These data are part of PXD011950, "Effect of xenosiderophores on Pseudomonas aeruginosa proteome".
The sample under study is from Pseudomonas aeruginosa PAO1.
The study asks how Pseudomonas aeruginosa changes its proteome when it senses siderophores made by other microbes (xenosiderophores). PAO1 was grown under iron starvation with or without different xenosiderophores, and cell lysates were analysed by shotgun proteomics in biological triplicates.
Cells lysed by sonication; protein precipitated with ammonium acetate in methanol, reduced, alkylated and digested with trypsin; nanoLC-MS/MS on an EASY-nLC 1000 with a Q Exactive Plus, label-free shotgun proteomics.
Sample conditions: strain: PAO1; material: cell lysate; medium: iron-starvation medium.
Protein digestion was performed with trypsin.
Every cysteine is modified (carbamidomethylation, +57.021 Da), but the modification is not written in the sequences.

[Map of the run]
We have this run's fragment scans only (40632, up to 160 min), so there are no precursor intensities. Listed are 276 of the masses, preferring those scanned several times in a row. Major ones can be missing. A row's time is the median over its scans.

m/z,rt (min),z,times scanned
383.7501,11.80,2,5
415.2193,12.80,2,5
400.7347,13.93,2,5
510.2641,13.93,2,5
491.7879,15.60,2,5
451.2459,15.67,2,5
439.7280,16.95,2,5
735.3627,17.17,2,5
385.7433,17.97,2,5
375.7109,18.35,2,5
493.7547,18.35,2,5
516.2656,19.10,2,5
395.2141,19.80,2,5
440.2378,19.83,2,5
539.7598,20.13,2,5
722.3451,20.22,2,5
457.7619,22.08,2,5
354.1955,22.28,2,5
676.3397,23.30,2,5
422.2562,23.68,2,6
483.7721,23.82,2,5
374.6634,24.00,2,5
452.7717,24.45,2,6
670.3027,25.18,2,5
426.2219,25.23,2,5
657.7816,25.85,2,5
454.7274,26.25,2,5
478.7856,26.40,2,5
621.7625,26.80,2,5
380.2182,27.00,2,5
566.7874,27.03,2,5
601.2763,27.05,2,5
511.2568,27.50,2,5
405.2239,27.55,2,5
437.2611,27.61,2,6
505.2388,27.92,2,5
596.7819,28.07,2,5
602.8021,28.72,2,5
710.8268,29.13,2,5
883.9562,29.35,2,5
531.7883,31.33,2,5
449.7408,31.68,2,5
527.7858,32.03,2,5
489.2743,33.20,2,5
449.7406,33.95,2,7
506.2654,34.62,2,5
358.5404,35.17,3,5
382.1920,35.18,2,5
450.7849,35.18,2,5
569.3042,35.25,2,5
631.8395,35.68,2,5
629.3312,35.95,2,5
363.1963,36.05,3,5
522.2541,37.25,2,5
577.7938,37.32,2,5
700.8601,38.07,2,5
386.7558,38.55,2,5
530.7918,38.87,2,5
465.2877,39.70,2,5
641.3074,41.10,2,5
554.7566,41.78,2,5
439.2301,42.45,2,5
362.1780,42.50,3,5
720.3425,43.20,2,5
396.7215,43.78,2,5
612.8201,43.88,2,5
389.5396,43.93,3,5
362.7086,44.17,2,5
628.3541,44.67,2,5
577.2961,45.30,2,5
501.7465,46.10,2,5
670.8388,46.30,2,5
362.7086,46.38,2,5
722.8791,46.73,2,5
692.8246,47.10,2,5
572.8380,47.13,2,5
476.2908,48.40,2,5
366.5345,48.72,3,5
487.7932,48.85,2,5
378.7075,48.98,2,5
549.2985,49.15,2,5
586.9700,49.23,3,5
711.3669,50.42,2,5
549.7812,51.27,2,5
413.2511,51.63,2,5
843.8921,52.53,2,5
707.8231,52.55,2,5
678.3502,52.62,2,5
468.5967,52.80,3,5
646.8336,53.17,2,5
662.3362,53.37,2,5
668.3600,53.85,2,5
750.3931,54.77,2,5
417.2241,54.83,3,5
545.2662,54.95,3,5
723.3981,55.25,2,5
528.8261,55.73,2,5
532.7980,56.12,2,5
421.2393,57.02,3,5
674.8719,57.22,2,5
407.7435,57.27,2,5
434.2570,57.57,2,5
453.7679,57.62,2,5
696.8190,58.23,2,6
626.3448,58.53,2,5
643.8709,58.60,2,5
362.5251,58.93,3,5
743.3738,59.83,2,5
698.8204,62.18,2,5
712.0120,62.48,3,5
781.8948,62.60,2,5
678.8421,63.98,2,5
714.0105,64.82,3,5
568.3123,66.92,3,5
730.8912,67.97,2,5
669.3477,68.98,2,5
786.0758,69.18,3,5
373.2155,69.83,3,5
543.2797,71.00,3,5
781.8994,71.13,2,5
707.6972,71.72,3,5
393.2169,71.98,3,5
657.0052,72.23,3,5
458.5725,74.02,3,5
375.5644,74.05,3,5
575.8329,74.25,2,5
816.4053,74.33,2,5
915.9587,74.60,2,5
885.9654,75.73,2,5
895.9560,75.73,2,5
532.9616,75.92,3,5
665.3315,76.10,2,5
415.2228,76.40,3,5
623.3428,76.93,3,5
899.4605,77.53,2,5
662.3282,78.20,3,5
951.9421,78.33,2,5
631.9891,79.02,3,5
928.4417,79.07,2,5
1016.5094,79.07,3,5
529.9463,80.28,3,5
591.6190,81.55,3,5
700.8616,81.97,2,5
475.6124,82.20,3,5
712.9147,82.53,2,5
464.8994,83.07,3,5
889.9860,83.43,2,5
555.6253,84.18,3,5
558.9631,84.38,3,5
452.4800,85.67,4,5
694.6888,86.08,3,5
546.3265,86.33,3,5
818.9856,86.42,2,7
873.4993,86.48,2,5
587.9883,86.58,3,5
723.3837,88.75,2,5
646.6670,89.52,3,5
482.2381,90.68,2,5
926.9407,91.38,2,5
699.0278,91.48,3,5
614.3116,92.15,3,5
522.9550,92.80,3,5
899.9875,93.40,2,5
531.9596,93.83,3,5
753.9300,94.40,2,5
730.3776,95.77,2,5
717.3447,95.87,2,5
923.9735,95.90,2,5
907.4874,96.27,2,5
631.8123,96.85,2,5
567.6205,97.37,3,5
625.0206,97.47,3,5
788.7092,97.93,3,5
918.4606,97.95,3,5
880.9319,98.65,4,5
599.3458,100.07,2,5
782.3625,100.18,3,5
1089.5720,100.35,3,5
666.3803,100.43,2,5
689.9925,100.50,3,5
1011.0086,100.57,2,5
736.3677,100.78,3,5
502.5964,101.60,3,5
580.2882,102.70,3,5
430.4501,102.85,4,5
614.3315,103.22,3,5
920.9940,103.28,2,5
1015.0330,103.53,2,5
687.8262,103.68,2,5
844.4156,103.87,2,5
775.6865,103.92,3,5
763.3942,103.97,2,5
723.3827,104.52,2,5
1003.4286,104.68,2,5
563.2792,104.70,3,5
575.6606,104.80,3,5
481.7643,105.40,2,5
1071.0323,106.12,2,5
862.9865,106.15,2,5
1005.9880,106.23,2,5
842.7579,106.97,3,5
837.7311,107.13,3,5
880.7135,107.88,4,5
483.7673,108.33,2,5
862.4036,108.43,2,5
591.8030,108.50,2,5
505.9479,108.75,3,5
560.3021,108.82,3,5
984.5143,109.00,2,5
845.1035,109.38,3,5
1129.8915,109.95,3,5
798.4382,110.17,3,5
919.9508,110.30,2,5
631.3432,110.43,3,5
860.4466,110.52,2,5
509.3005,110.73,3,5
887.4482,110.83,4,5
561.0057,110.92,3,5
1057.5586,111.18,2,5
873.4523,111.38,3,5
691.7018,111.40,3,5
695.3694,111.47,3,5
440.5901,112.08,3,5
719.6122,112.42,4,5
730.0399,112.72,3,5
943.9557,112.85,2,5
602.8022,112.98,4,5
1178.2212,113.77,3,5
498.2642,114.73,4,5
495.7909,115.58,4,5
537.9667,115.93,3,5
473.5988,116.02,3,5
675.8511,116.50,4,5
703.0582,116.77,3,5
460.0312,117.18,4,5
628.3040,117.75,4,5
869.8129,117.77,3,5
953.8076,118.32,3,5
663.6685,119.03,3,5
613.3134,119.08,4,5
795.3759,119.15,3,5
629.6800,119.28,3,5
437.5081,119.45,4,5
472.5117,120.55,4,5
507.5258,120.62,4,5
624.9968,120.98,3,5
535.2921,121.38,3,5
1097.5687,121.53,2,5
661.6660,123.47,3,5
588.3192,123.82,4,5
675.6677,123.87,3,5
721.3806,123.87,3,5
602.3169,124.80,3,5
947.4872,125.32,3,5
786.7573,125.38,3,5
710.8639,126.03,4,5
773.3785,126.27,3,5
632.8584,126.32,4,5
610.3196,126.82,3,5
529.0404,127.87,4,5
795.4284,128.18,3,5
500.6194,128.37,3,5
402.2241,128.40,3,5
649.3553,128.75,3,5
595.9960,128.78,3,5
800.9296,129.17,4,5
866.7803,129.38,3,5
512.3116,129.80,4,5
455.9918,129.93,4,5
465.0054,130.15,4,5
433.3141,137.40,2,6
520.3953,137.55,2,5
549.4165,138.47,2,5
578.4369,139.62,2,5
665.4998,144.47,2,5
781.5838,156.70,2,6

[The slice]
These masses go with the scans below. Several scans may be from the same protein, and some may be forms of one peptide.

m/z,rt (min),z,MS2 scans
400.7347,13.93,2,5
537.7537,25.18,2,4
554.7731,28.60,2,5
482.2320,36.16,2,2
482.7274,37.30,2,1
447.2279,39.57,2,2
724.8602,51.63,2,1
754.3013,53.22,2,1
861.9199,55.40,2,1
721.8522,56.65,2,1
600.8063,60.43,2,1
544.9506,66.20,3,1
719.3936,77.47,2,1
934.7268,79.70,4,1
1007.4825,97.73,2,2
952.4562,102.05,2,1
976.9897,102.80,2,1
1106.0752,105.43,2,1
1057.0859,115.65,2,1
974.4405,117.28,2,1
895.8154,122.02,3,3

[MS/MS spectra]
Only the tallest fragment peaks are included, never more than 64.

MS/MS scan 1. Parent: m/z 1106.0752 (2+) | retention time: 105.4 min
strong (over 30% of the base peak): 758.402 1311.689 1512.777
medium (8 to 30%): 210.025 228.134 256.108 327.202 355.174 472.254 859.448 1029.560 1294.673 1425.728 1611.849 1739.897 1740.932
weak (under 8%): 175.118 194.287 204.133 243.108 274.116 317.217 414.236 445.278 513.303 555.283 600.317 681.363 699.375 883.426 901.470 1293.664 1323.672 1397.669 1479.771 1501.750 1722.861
Peaks accounted for: y2 +GK 204.133, y3 +L 317.217, y4 +Q 445.278, y7 +PSE 758.402, y8 +T 859.448, y10 +GL 1029.560, y13 +PGQ 1311.689, y14 +N 1425.728, y15 +S 1512.777, y16 +V 1611.849, y17 +Q 1739.897, b2 +WS 274.116, b4 +VV 472.254, b5 +Q 600.317, b6 +V 699.375, y13-H2O 1293.664, y13-NH3 1294.673, y17-NH3 1722.861, b2-H2O 256.108, b3-H2O 355.174, b6-H2O 681.363, b8-NH3 883.426, int(VQ) 228.134, int(GQG) 243.108, int(VVQ) 327.202, int(SVVQ) 414.236
Best hit: WSVVQVSNPGQGLTPSEQLGK
Probability: 99%

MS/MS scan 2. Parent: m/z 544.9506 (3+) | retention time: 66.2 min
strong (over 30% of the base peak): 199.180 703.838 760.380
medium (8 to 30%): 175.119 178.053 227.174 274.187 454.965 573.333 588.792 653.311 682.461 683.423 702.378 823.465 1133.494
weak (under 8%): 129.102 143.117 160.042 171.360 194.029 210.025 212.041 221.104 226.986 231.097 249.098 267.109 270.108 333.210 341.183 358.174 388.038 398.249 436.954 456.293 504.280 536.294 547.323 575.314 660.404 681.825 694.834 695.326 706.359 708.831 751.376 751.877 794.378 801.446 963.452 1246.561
Peaks accounted for: y1 +R 175.119, y2 +V 274.187, y4 +TE 504.280, y5 +A 575.314, y6 +M 706.359, y8 +EQ 963.452, y10 2+ +GR 588.792, y11 2+ +E 653.311, y12 2+ +T 703.838, y13 2+ +L 760.380, b2 +IL 227.174, y12-H2O 2+ 694.834, y12-NH3 2+ 695.326, y13-H2O 2+ 751.376, a2 199.180, int(TE) 231.097, y13-H2O 2+ isotope 751.877
Best hit: ILTEGREQMATEVR
Probability: 99%

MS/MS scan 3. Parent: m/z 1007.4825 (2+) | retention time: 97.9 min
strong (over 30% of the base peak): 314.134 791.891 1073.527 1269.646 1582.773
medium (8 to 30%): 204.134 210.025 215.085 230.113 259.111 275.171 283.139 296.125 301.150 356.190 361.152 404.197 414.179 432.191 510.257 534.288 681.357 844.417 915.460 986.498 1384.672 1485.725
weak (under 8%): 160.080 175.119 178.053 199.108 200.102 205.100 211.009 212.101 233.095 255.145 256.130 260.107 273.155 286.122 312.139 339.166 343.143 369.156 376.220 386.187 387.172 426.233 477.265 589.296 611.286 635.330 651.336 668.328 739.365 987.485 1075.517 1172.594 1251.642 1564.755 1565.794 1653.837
Peaks accounted for: y2 +GK 204.134, y3 +A 275.171, y4 +T 376.220, y5 +T 477.265, y6 +G 534.288, y7 +F 681.357, y8 +Y 844.417, y9 +A 915.460, y10 +A 986.498, y11 +S 1073.527, y12 +V 1172.594, y13 +P 1269.646, y13 2+ 635.330, y14 +D 1384.672, y15 +T 1485.725, y16 +P 1582.773, y16 2+ 791.891, b2 +MT 233.095, b4 +AG 361.152, b5 +A 432.191, y13-H2O 1251.642, y16-H2O 1564.755, b2-H2O 215.085, b3-H2O 286.122, b4-H2O 343.143, b5-H2O 414.179, a2 205.100, a5 404.197, int(PT) 199.108, int(AGA) 200.102, int(TAG-H2O) 212.101, int(TAG) 230.113, int(PTD-H2O) 296.125, int(TAGA) 301.150, int(PTD) 314.134, int(PVSAA) 426.233, int(PTDPV) 510.257, int(PVSAAY) 589.296
Best hit: MTAGAPTDPVSAAYFGTTAGK
Probability: 99%

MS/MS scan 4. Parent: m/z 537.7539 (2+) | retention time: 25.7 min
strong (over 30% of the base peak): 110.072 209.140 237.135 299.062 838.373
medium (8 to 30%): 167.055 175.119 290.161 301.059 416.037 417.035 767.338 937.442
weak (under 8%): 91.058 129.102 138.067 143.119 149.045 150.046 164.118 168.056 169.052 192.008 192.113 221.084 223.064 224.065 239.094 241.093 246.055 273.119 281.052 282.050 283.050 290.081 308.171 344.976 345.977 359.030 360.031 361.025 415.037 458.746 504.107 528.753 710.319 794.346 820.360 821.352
Peaks accounted for: y1 +R 175.119, y6 710.319, y7 +G 767.338, y8 +A 838.373, y9 +V 937.442, b2 +HV 237.135, b3 +A 308.171, y2-NH3 273.119, y8-H2O 820.360, y8-NH3 821.352, b3-H2O 290.161, a2 209.140, parent-H2O 2+ 528.753, immonium H 110.072
Best hit: HVAGSTTMDR
Probability: 99%

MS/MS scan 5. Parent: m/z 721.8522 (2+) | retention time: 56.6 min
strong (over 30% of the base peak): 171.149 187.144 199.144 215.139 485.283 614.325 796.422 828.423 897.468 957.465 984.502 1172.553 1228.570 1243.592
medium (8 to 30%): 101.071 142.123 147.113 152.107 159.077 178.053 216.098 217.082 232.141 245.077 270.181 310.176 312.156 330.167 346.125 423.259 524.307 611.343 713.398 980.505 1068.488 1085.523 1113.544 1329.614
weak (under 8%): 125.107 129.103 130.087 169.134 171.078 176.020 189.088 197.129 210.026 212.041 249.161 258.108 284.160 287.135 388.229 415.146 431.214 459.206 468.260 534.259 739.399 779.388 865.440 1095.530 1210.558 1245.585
Peaks accounted for: y1 +K 147.113, y2 +Y 310.176, y3 +L 423.259, y4 +T 524.307, y5 +S 611.343, y6 +Q 739.399, y7 +G 796.422, y8 +T 897.468, y9 +S 984.502, y10 +E 1113.544, y11 +D 1228.570, y12 +T 1329.614, b2 +LT 215.139, b3 +D 330.167, b4 +E 459.206, y1-H2O 129.103, y1-NH3 130.087, y7-NH3 779.388, y10-H2O 1095.530, y11-H2O 1210.558, b2-H2O 197.129, b3-H2O 312.156, a2 187.144, a4 431.214, int(TGQ) 287.135, int(TDE) 346.125, immonium Q 101.071
Best hit: LTDESTGQSTLYK
Probability: 99%
Probably mixed in: VVASQEDVEPGVGR [z=2] - b2 199.144, y2 232.141, b3 270.181, y4 388.229, y5 485.283, y6 614.325, y7 713.398, y8 828.423, y9 957.465, y10 1085.523, y11 1172.553, y12 1243.592

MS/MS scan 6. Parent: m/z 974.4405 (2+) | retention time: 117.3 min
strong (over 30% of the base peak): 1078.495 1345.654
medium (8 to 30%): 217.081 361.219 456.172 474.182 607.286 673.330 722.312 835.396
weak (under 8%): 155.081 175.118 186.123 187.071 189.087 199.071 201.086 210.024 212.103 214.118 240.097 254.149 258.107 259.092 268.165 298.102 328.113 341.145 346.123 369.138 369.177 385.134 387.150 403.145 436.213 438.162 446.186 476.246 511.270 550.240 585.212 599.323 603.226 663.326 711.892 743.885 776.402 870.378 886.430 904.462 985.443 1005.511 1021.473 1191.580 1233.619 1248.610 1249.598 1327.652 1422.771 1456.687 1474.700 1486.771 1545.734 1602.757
Peaks accounted for: y1 +R 175.118, y3 +SV 361.219, y4 +D 476.246, y5 +M 607.286, y6 +D 722.312, y7 +I 835.396, y8 +W 1021.473, y9 +G 1078.495, y10 +L 1191.580, y11 +G 1248.610, y12 +P 1345.654, y12 2+ 673.330, y13 +E 1474.700, y14 +A 1545.734, y15 +G 1602.757, b2 +SE 217.081, b3 +E 346.123, b4 +G 403.145, b5 +A 474.182, b6 +E 603.226, b9 +PGL 870.378, y12-H2O 1327.652, y13-H2O 1456.687, b2-H2O 199.071, b3-H2O 328.113, b4-H2O 385.134, b5-H2O 456.172, b6-H2O 585.212, a2 189.087, a5 446.186, int(PG) 155.081, int(EG) 187.071, int(AE) 201.086, int(EGA-H2O) 240.097, int(EGA) 258.107, int(EE) 259.092, int(PGL) 268.165, int(EEGA) 387.150
Best hit: SEEGAEPGLGWIDMDSVR
Probability: 99%

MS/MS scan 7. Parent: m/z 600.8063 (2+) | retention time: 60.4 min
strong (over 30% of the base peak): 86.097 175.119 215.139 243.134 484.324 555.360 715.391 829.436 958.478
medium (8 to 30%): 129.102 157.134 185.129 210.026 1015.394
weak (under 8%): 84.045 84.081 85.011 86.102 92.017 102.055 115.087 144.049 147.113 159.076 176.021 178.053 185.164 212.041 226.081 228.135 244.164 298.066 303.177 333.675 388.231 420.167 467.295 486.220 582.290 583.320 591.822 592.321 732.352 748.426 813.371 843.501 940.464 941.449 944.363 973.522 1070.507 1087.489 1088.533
Peaks accounted for: y1 +R 175.119, y4 +PLV 484.324, y5 +A 555.360, y6 +C 715.391, y7 +N 829.436, y8 +E 958.478, b2 +LE 243.134, b4 +EN 486.220, y4-NH3 467.295, y8-H2O 940.464, y8-NH3 941.449, a2 215.139, immonium E-H2O 84.045, immonium L/I 86.097, immonium E 102.055
Best hit: LEENCAPLVR
Probability: 99%

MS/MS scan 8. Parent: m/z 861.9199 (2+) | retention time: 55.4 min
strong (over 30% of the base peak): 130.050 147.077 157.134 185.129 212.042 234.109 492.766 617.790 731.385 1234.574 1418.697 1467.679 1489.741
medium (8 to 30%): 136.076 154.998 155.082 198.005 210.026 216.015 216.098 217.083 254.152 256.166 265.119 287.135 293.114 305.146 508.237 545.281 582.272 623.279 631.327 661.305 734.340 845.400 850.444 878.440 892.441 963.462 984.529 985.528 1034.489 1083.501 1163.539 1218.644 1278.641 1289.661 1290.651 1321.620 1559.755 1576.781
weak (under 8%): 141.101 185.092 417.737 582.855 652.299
Peaks accounted for: y1 +Q 147.077, y2 +S 234.109, y3 +A 305.146, y9 845.400, y11 +TH 1083.501, y15 1467.679, y15 2+ 734.340, b2 +AL 185.129, b3 +A 256.166, b9 878.440, b14 1289.661, b15 +E 1418.697, b16 +A 1489.741, b17 +S 1576.781, y1-NH3 130.050, y2-H2O 216.098, y2-NH3 217.083, y3-H2O 287.135, a2 157.134, a9 850.444, int(PS) 185.092, int(PSAETH) 623.279
Best hit: ALAPSAETHPTAAAEASQ
Probability: 90%

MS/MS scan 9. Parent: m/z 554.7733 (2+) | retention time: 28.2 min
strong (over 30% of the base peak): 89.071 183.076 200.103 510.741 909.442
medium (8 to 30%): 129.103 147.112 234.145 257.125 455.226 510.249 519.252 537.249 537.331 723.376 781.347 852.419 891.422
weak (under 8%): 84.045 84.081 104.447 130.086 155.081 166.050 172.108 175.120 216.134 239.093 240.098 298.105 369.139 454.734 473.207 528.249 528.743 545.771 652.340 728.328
Peaks accounted for: y1 +K 147.112, y2 +S 234.145, y5 +DRF 652.340, y6 +A 723.376, y7 +E 852.419, y8 +G 909.442, y8 2+ 455.226, y9 2+ +Q 519.252, b2 +AQ 200.103, b3 +G 257.125, b7 728.328, y1-H2O 129.103, y1-NH3 130.086, y2-H2O 216.134, y8-H2O 891.422, y9-H2O 2+ 510.249, y9-NH3 2+ 510.741, b2-NH3 183.076, b3-NH3 240.098, b4-NH3 369.139, b9-NH3 2+ 473.207, a2 172.108, parent-H2O 2+ 545.771, immonium E-H2O 84.045, immonium K-NH3 84.081
Best hit: AQGEADRFSK
Probability: 99%

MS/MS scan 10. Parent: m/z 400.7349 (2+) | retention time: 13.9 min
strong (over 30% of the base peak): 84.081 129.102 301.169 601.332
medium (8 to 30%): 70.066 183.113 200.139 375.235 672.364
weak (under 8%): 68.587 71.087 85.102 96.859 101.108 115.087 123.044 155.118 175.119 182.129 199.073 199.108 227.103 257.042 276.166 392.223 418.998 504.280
Peaks accounted for: y1 +R 175.119, y2 +T 276.166, y3 +V 375.235, y4 +E 504.280, y5 +P 601.332, y5 2+ 301.169, y6 +A 672.364, b2 +KA 200.139, b2-H2O 182.129, b2-NH3 183.113, a1 101.108, parent-NH3 2+ 392.223, int(PE-CO) 199.108, int(PE) 227.103, immonium P 70.066, immonium K-NH3 84.081
Best hit: KAPEVTR
Probability: 99%

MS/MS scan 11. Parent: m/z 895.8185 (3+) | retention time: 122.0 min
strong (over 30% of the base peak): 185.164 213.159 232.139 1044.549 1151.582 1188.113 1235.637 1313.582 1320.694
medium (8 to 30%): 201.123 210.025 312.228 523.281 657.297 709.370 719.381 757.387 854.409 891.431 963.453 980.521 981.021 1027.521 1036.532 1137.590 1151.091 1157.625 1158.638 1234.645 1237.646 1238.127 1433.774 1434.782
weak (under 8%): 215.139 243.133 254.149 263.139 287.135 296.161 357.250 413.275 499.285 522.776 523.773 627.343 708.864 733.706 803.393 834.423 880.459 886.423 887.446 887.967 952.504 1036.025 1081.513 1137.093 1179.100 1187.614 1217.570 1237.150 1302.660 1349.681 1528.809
Peaks accounted for: y2 +GR 232.139, y6 719.381, y7 +D 834.423, y9 +PL 1044.549, y9 2+ 522.776, y10 +L 1157.625, y11 +Y 1320.694, y12 +L 1433.774, y15 2+ +NNL 887.967, y17 2+ +GQ 980.521, y20 2+ +GQQ 1137.093, y21 2+ +T 1187.614, y22 2+ +V 1237.150, b2 +VL 213.159, b3 +V 312.228, b4 +T 413.275, b14 1528.809, y9-NH3 1027.521, y18-NH3 2+ 1036.025, y21-NH3 2+ 1179.100, b12-H2O 1234.645, b12-NH3 1235.637, a2 185.164, int(VT) 201.123, int(TGQ) 287.135, y17 2+ isotope 981.021, y10 isotope 1158.638, y22 2+ isotope 1237.646, y12 isotope 1434.782
Best hit: VLVTGQQGQNNLLYLPLDKMIDGR
Probability: 99%

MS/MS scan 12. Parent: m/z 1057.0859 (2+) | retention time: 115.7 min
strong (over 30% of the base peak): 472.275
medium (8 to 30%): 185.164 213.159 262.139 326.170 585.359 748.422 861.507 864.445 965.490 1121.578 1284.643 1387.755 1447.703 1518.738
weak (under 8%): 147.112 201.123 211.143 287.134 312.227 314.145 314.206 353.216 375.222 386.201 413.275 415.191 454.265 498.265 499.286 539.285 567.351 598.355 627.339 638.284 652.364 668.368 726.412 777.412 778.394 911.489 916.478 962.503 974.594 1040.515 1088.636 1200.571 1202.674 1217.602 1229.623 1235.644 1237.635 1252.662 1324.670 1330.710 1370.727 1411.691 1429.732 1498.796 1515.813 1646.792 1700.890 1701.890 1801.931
Against scan 11, the neutral mass is about 572.28 Da lighter. Recurring here: that scan's b2, b3 and b4. Shifted by that mass: scan 11's y7 to 262.139 (y2 here), y9 to 472.275 (y4 here), y10 to 585.359 (y5 here), y11 to 748.422 (y6 here), y12 to 861.507 (y7 here).
Peaks accounted for: y1 +K 147.112, y2 +D 262.139, y3 +L 375.222, y4 +P 472.275, y5 +L 585.359, y6 +Y 748.422, y7 +L 861.507, y8 +L 974.594, y9 +N 1088.636, y10 +N 1202.674, y12 +GQ 1387.755, y13 +Q 1515.813, y15 +GQ 1700.890, y16 +T 1801.931, b2 +VL 213.159, b3 +V 312.227, b4 +T 413.275, b6 +GQ 598.355, b7 +Q 726.412, b9 +GQ 911.489, b12 +NNL 1252.662, y4-H2O 454.265, y5-H2O 567.351, y12-NH3 1370.727, y13-NH3 1498.796, b12-NH3 1235.644, a2 185.164, int(VT) 201.123, int(LP) 211.143, int(TGQ) 287.134, int(GQQ) 314.145, int(LVT) 314.206, int(PLD) 326.170, int(VTGQ) 386.201, int(TGQQ) 415.191, y15 isotope 1701.890
Best hit: VLVTGQQGQNNLLYLPLDK
Probability: 99%
Probably mixed in: VALGGAQAYYGVTPDLSTFGK [z=2] - y6 652.364, b8 668.368, y8 864.445, y9 965.490, y11 1121.578, y12 1284.643, y13 1447.703, y14 1518.738, y15 1646.792

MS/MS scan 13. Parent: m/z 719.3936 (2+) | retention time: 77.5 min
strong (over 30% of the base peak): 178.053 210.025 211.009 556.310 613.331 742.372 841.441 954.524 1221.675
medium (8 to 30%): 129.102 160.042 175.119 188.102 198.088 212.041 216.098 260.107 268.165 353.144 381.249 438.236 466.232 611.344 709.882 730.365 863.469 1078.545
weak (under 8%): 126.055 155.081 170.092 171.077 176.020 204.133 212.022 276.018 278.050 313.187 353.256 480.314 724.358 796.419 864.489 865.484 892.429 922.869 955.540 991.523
Peaks accounted for: y2 +GK 204.133, y6 556.310, y7 +G 613.331, y8 +E 742.372, y9 +V 841.441, y10 +L 954.524, y13 +PGL 1221.675, y13 2+ 611.344, b2 +QS 216.098, y1-H2O 129.102, y8-H2O 724.358, b2-H2O 198.088, b4-NH3 353.144, b5-NH3 466.232, b9-H2O 863.469, a2 188.102, parent-H2O 2+ 709.882, int(PG) 155.081, int(PGL) 268.165, int(PGLL) 381.249, int(PGLLV) 480.314
Best hit: QSPGLLVEGPPGTGK via the M+1 peak
Probability: 99%

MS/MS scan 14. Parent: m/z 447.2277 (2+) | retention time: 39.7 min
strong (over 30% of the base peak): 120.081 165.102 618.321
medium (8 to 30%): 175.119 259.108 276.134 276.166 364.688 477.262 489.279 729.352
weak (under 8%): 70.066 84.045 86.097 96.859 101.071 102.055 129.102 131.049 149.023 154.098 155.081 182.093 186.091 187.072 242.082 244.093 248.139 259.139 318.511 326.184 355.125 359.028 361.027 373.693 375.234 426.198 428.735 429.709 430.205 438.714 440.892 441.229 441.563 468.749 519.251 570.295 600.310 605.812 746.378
Peaks accounted for: y1 +R 175.119, y2 +T 276.166, y3 +V 375.234, y4 +N 489.279, y5 +E 618.321, y6 +Q 746.378, y6 2+ 373.693, b2 +FQ 276.134, y2-NH3 259.139, y5-H2O 600.310, y6-NH3 729.352, y6-H2O 2+ 364.688, b2-NH3 259.108, a2 248.139, parent-NH3 2+ 438.714, int(EN) 244.093, immonium E-H2O 84.045, immonium Q 101.071, immonium E 102.055, immonium F 120.081
Best hit: FQENVTR
Probability: 99%

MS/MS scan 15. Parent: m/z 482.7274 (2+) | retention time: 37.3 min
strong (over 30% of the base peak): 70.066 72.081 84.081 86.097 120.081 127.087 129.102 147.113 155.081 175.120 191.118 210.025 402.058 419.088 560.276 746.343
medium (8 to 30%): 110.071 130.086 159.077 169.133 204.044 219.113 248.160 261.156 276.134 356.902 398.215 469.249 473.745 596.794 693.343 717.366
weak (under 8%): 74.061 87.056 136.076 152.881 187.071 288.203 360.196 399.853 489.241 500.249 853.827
Peaks accounted for: y1 +R 175.120, y3 +NA 360.196, y4 +E 489.241, y5 +A 560.276, y7 +GE 746.343, b2 +AF 219.113, b3 +G 276.134, a2 191.118, immonium N 87.056, immonium F 120.081
Best hit: AFGEAENAR
Probability: 99%

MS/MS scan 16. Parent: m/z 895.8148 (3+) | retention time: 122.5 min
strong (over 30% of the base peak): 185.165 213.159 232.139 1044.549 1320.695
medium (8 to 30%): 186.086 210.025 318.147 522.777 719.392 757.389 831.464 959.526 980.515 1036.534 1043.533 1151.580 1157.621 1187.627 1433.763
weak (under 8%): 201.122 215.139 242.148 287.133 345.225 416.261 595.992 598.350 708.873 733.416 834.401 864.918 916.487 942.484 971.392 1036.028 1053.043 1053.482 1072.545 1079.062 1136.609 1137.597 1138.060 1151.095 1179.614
Same precursor as scan 11 and at about the same time. Shared peaks include that scan's y6, y9, y9 2+, y10, y11, y12, y17 2+ and y21 2+.
Peaks accounted for: y2 +GR 232.139, y6 719.392, y7 +D 834.401, y9 +PL 1044.549, y9 2+ 522.777, y10 +L 1157.621, y11 +Y 1320.695, y12 +L 1433.763, y17 2+ 980.515, y21 2+ 1187.627, b2 +VL 213.159, b6 598.350, y12-NH3 2+ 708.873, y18-NH3 2+ 1036.028, a2 185.165, int(GQ) 186.086, int(VT) 201.122, int(TGQ) 287.133
Best hit: VLVTGQQGQNNLLYLPLDKMIDGR
Probability: 90%

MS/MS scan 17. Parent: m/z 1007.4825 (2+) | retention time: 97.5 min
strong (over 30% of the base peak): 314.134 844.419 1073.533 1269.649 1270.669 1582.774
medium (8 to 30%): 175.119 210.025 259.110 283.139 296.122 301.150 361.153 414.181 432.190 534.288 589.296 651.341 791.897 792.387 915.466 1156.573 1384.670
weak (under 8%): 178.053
Same precursor as scan 3 and at about the same time. Shared peaks include scan 3's y6, y8, y9, y11, y13, y14, y16 and y16 2+.
Peaks accounted for: y6 534.288, y8 +YF 844.419, y9 +A 915.466, y11 +SA 1073.533, y13 +PV 1269.649, y14 +D 1384.670, y16 +PT 1582.774, y16 2+ 791.897, b4 361.153, b5 +A 432.190, b5-H2O 414.181, int(PTD-H2O) 296.122, int(TAGA) 301.150, int(PTD) 314.134, int(PVSAAY) 589.296
Best hit: MTAGAPTDPVSAAYFGTTAGK
Probability: 90%

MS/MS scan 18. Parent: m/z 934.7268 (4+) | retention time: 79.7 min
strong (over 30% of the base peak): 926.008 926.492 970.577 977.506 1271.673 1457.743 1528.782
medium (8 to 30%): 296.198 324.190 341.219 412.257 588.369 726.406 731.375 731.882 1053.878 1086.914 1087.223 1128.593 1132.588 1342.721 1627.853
Peaks accounted for: nothing assigned
Best hit: unidentified

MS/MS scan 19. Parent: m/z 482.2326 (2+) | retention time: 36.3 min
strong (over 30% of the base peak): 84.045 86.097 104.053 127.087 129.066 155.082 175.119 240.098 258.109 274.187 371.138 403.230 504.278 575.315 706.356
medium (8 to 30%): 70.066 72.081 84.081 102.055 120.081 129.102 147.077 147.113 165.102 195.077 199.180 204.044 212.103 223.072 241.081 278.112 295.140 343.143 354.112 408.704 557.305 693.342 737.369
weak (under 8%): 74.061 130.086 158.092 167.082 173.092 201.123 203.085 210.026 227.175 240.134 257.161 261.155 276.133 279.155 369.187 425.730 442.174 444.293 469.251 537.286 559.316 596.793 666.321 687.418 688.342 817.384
Relative to scan 2, this peptide measures about 669.38 Da lighter. The peaks in common include scan 2's y1, y2, y4, y5 and y6.
Peaks accounted for: y1 +R 175.119, y2 +V 274.187, y3 +E 403.230, y4 +T 504.278, y5 +A 575.315, y6 +M 706.356, b2 +EQ 258.109, y1-NH3 158.092, y2-NH3 257.161, y5-H2O 557.305, y5-H2O 2+ 279.155, y6-H2O 688.342, y7-NH3 817.384, y7-H2O 2+ 408.704, b2-H2O 240.098, b2-NH3 241.081, b3-H2O 371.138, b4-H2O 442.174, a1 102.055, int(AT-H2O) 155.082, int(AT) 173.092, int(MA) 203.085, immonium V 72.081, immonium T 74.061, immonium E-H2O 84.045, immonium M 104.053
Best hit: EQMATEVR
Probability: 99%

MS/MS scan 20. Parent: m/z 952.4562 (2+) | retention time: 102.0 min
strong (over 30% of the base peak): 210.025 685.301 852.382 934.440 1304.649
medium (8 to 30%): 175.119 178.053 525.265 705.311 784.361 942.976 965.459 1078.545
Peaks accounted for: y1 +R 175.119, y6 705.311, y7 +F 852.382, y8 +L 965.459, y9 +L 1078.545, y11 +PE 1304.649
Best hit: LEQDNPELLFSQDEAR
Probability: 90%

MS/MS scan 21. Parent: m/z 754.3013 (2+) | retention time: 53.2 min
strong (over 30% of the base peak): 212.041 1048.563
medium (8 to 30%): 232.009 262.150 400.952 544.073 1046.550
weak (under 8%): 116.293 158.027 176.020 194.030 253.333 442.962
Peaks accounted for: nothing assigned
Best hit: no confident match

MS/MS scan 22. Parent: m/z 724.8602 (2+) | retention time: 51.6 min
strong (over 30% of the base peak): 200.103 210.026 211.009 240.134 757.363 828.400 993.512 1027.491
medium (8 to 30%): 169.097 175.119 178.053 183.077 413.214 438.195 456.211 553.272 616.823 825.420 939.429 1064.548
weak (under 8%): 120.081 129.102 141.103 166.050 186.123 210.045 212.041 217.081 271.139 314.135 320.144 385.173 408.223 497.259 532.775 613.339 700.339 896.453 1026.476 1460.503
Peaks accounted for: y1 +R 175.119, y5 613.339, y7 +PD 825.420, y7 2+ 413.214, y8 +A 896.453, y9 +P 993.512, y9 2+ 497.259, y10 +A 1064.548, y10 2+ 532.775, y12 2+ +PA 616.823, b2 +SE 217.081, b3 +P 314.135, b4 +A 385.173, b5 +A 456.211, b5-H2O 438.195, int(PAA) 240.134, int(PAAPA) 408.223
Best hit: SEPAAPAPDTSHLR
Probability: 99%

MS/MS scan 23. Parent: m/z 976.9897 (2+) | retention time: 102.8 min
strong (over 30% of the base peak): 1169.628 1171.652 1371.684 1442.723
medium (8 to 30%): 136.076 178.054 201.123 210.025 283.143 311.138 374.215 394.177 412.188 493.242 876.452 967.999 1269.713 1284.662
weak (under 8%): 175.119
Peaks accounted for: y1 +R 175.119, y3 +QA 374.215, y11 1169.628, y12 +D 1284.662, y13 +S 1371.684, y14 +A 1442.723, b2 +YF 311.138, b3 +T 412.188, b3-H2O 394.177, b4-H2O 493.242, a2 283.143, int(TV) 201.123, immonium Y 136.076
Best hit: YFTVASDPSQEAAVLQAR
Probability: 90%

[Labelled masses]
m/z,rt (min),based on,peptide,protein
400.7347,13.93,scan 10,KAPEVTR,hflK
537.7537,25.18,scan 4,HVAGSTTMDR,hflK
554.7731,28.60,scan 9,AQGEADRFSK,hflK
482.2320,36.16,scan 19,EQMATEVR,hflK
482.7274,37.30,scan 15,AFGEAENAR,prkC
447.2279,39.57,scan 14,FQENVTR,hflK
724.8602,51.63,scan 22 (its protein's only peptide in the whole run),SEPAAPAPDTSHLR,Uncharacterized protein (Q9I4T8) (rests on one peptide)
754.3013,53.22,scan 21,no label,-
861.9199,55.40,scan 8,ALAPSAETHPTAAAEASQ,prkC
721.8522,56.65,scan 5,LTDESTGQSTLYK,(S)-ureidoglycine aminohydrolase cupin domain-containing protein (Q9I1F7)
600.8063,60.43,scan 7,LEENCAPLVR,prkC
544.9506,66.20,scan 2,ILTEGREQMATEVR,hflK
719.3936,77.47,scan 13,QSPGLLVEGPPGTGK via the M+1 peak,prkC
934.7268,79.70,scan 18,no label,-
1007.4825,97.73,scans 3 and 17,MTAGAPTDPVSAAYFGTTAGK,(S)-ureidoglycine aminohydrolase cupin domain-containing protein (Q9I1F7)
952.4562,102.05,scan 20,LEQDNPELLFSQDEAR,prkC
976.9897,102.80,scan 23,YFTVASDPSQEAAVLQAR,prkC
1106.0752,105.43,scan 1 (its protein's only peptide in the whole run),WSVVQVSNPGQGLTPSEQLGK,"L,D-TPase catalytic domain-containing protein (Q9I5J7) (rests on one peptide)"
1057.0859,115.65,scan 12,VLVTGQQGQNNLLYLPLDK,hflK
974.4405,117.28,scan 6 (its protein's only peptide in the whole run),SEEGAEPGLGWIDMDSVR,hisH2 (rests on one peptide)
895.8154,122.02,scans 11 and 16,VLVTGQQGQNNLLYLPLDKMIDGR,hflK

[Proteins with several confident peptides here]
- Scans 2, 4, 9, 10, 11, 12, 14, 16 and 19: 8 peptides of Protein HflK (hflK, Q9HUM2). These scans cover residues 128-134, 189-212, 296-305, 312-318 and 336-359 of its 400 residues.
- Scans 3, 5 and 17: 2 peptides of (S)-ureidoglycine aminohydrolase cupin domain-containing protein (PA2318, Q9I1F7). These scans cover residues 39-59 and 79-91 of its 121 residues.
- Scans 7, 8, 13, 15, 20 and 23: 6 peptides of Serine/threonine-protein kinase PrkC (prkC, A0A0P0AKI6). These scans cover residues 946-978, 1129-1138, 1172-1180, 1528-1543 and 2081-2098 of its 2098 residues.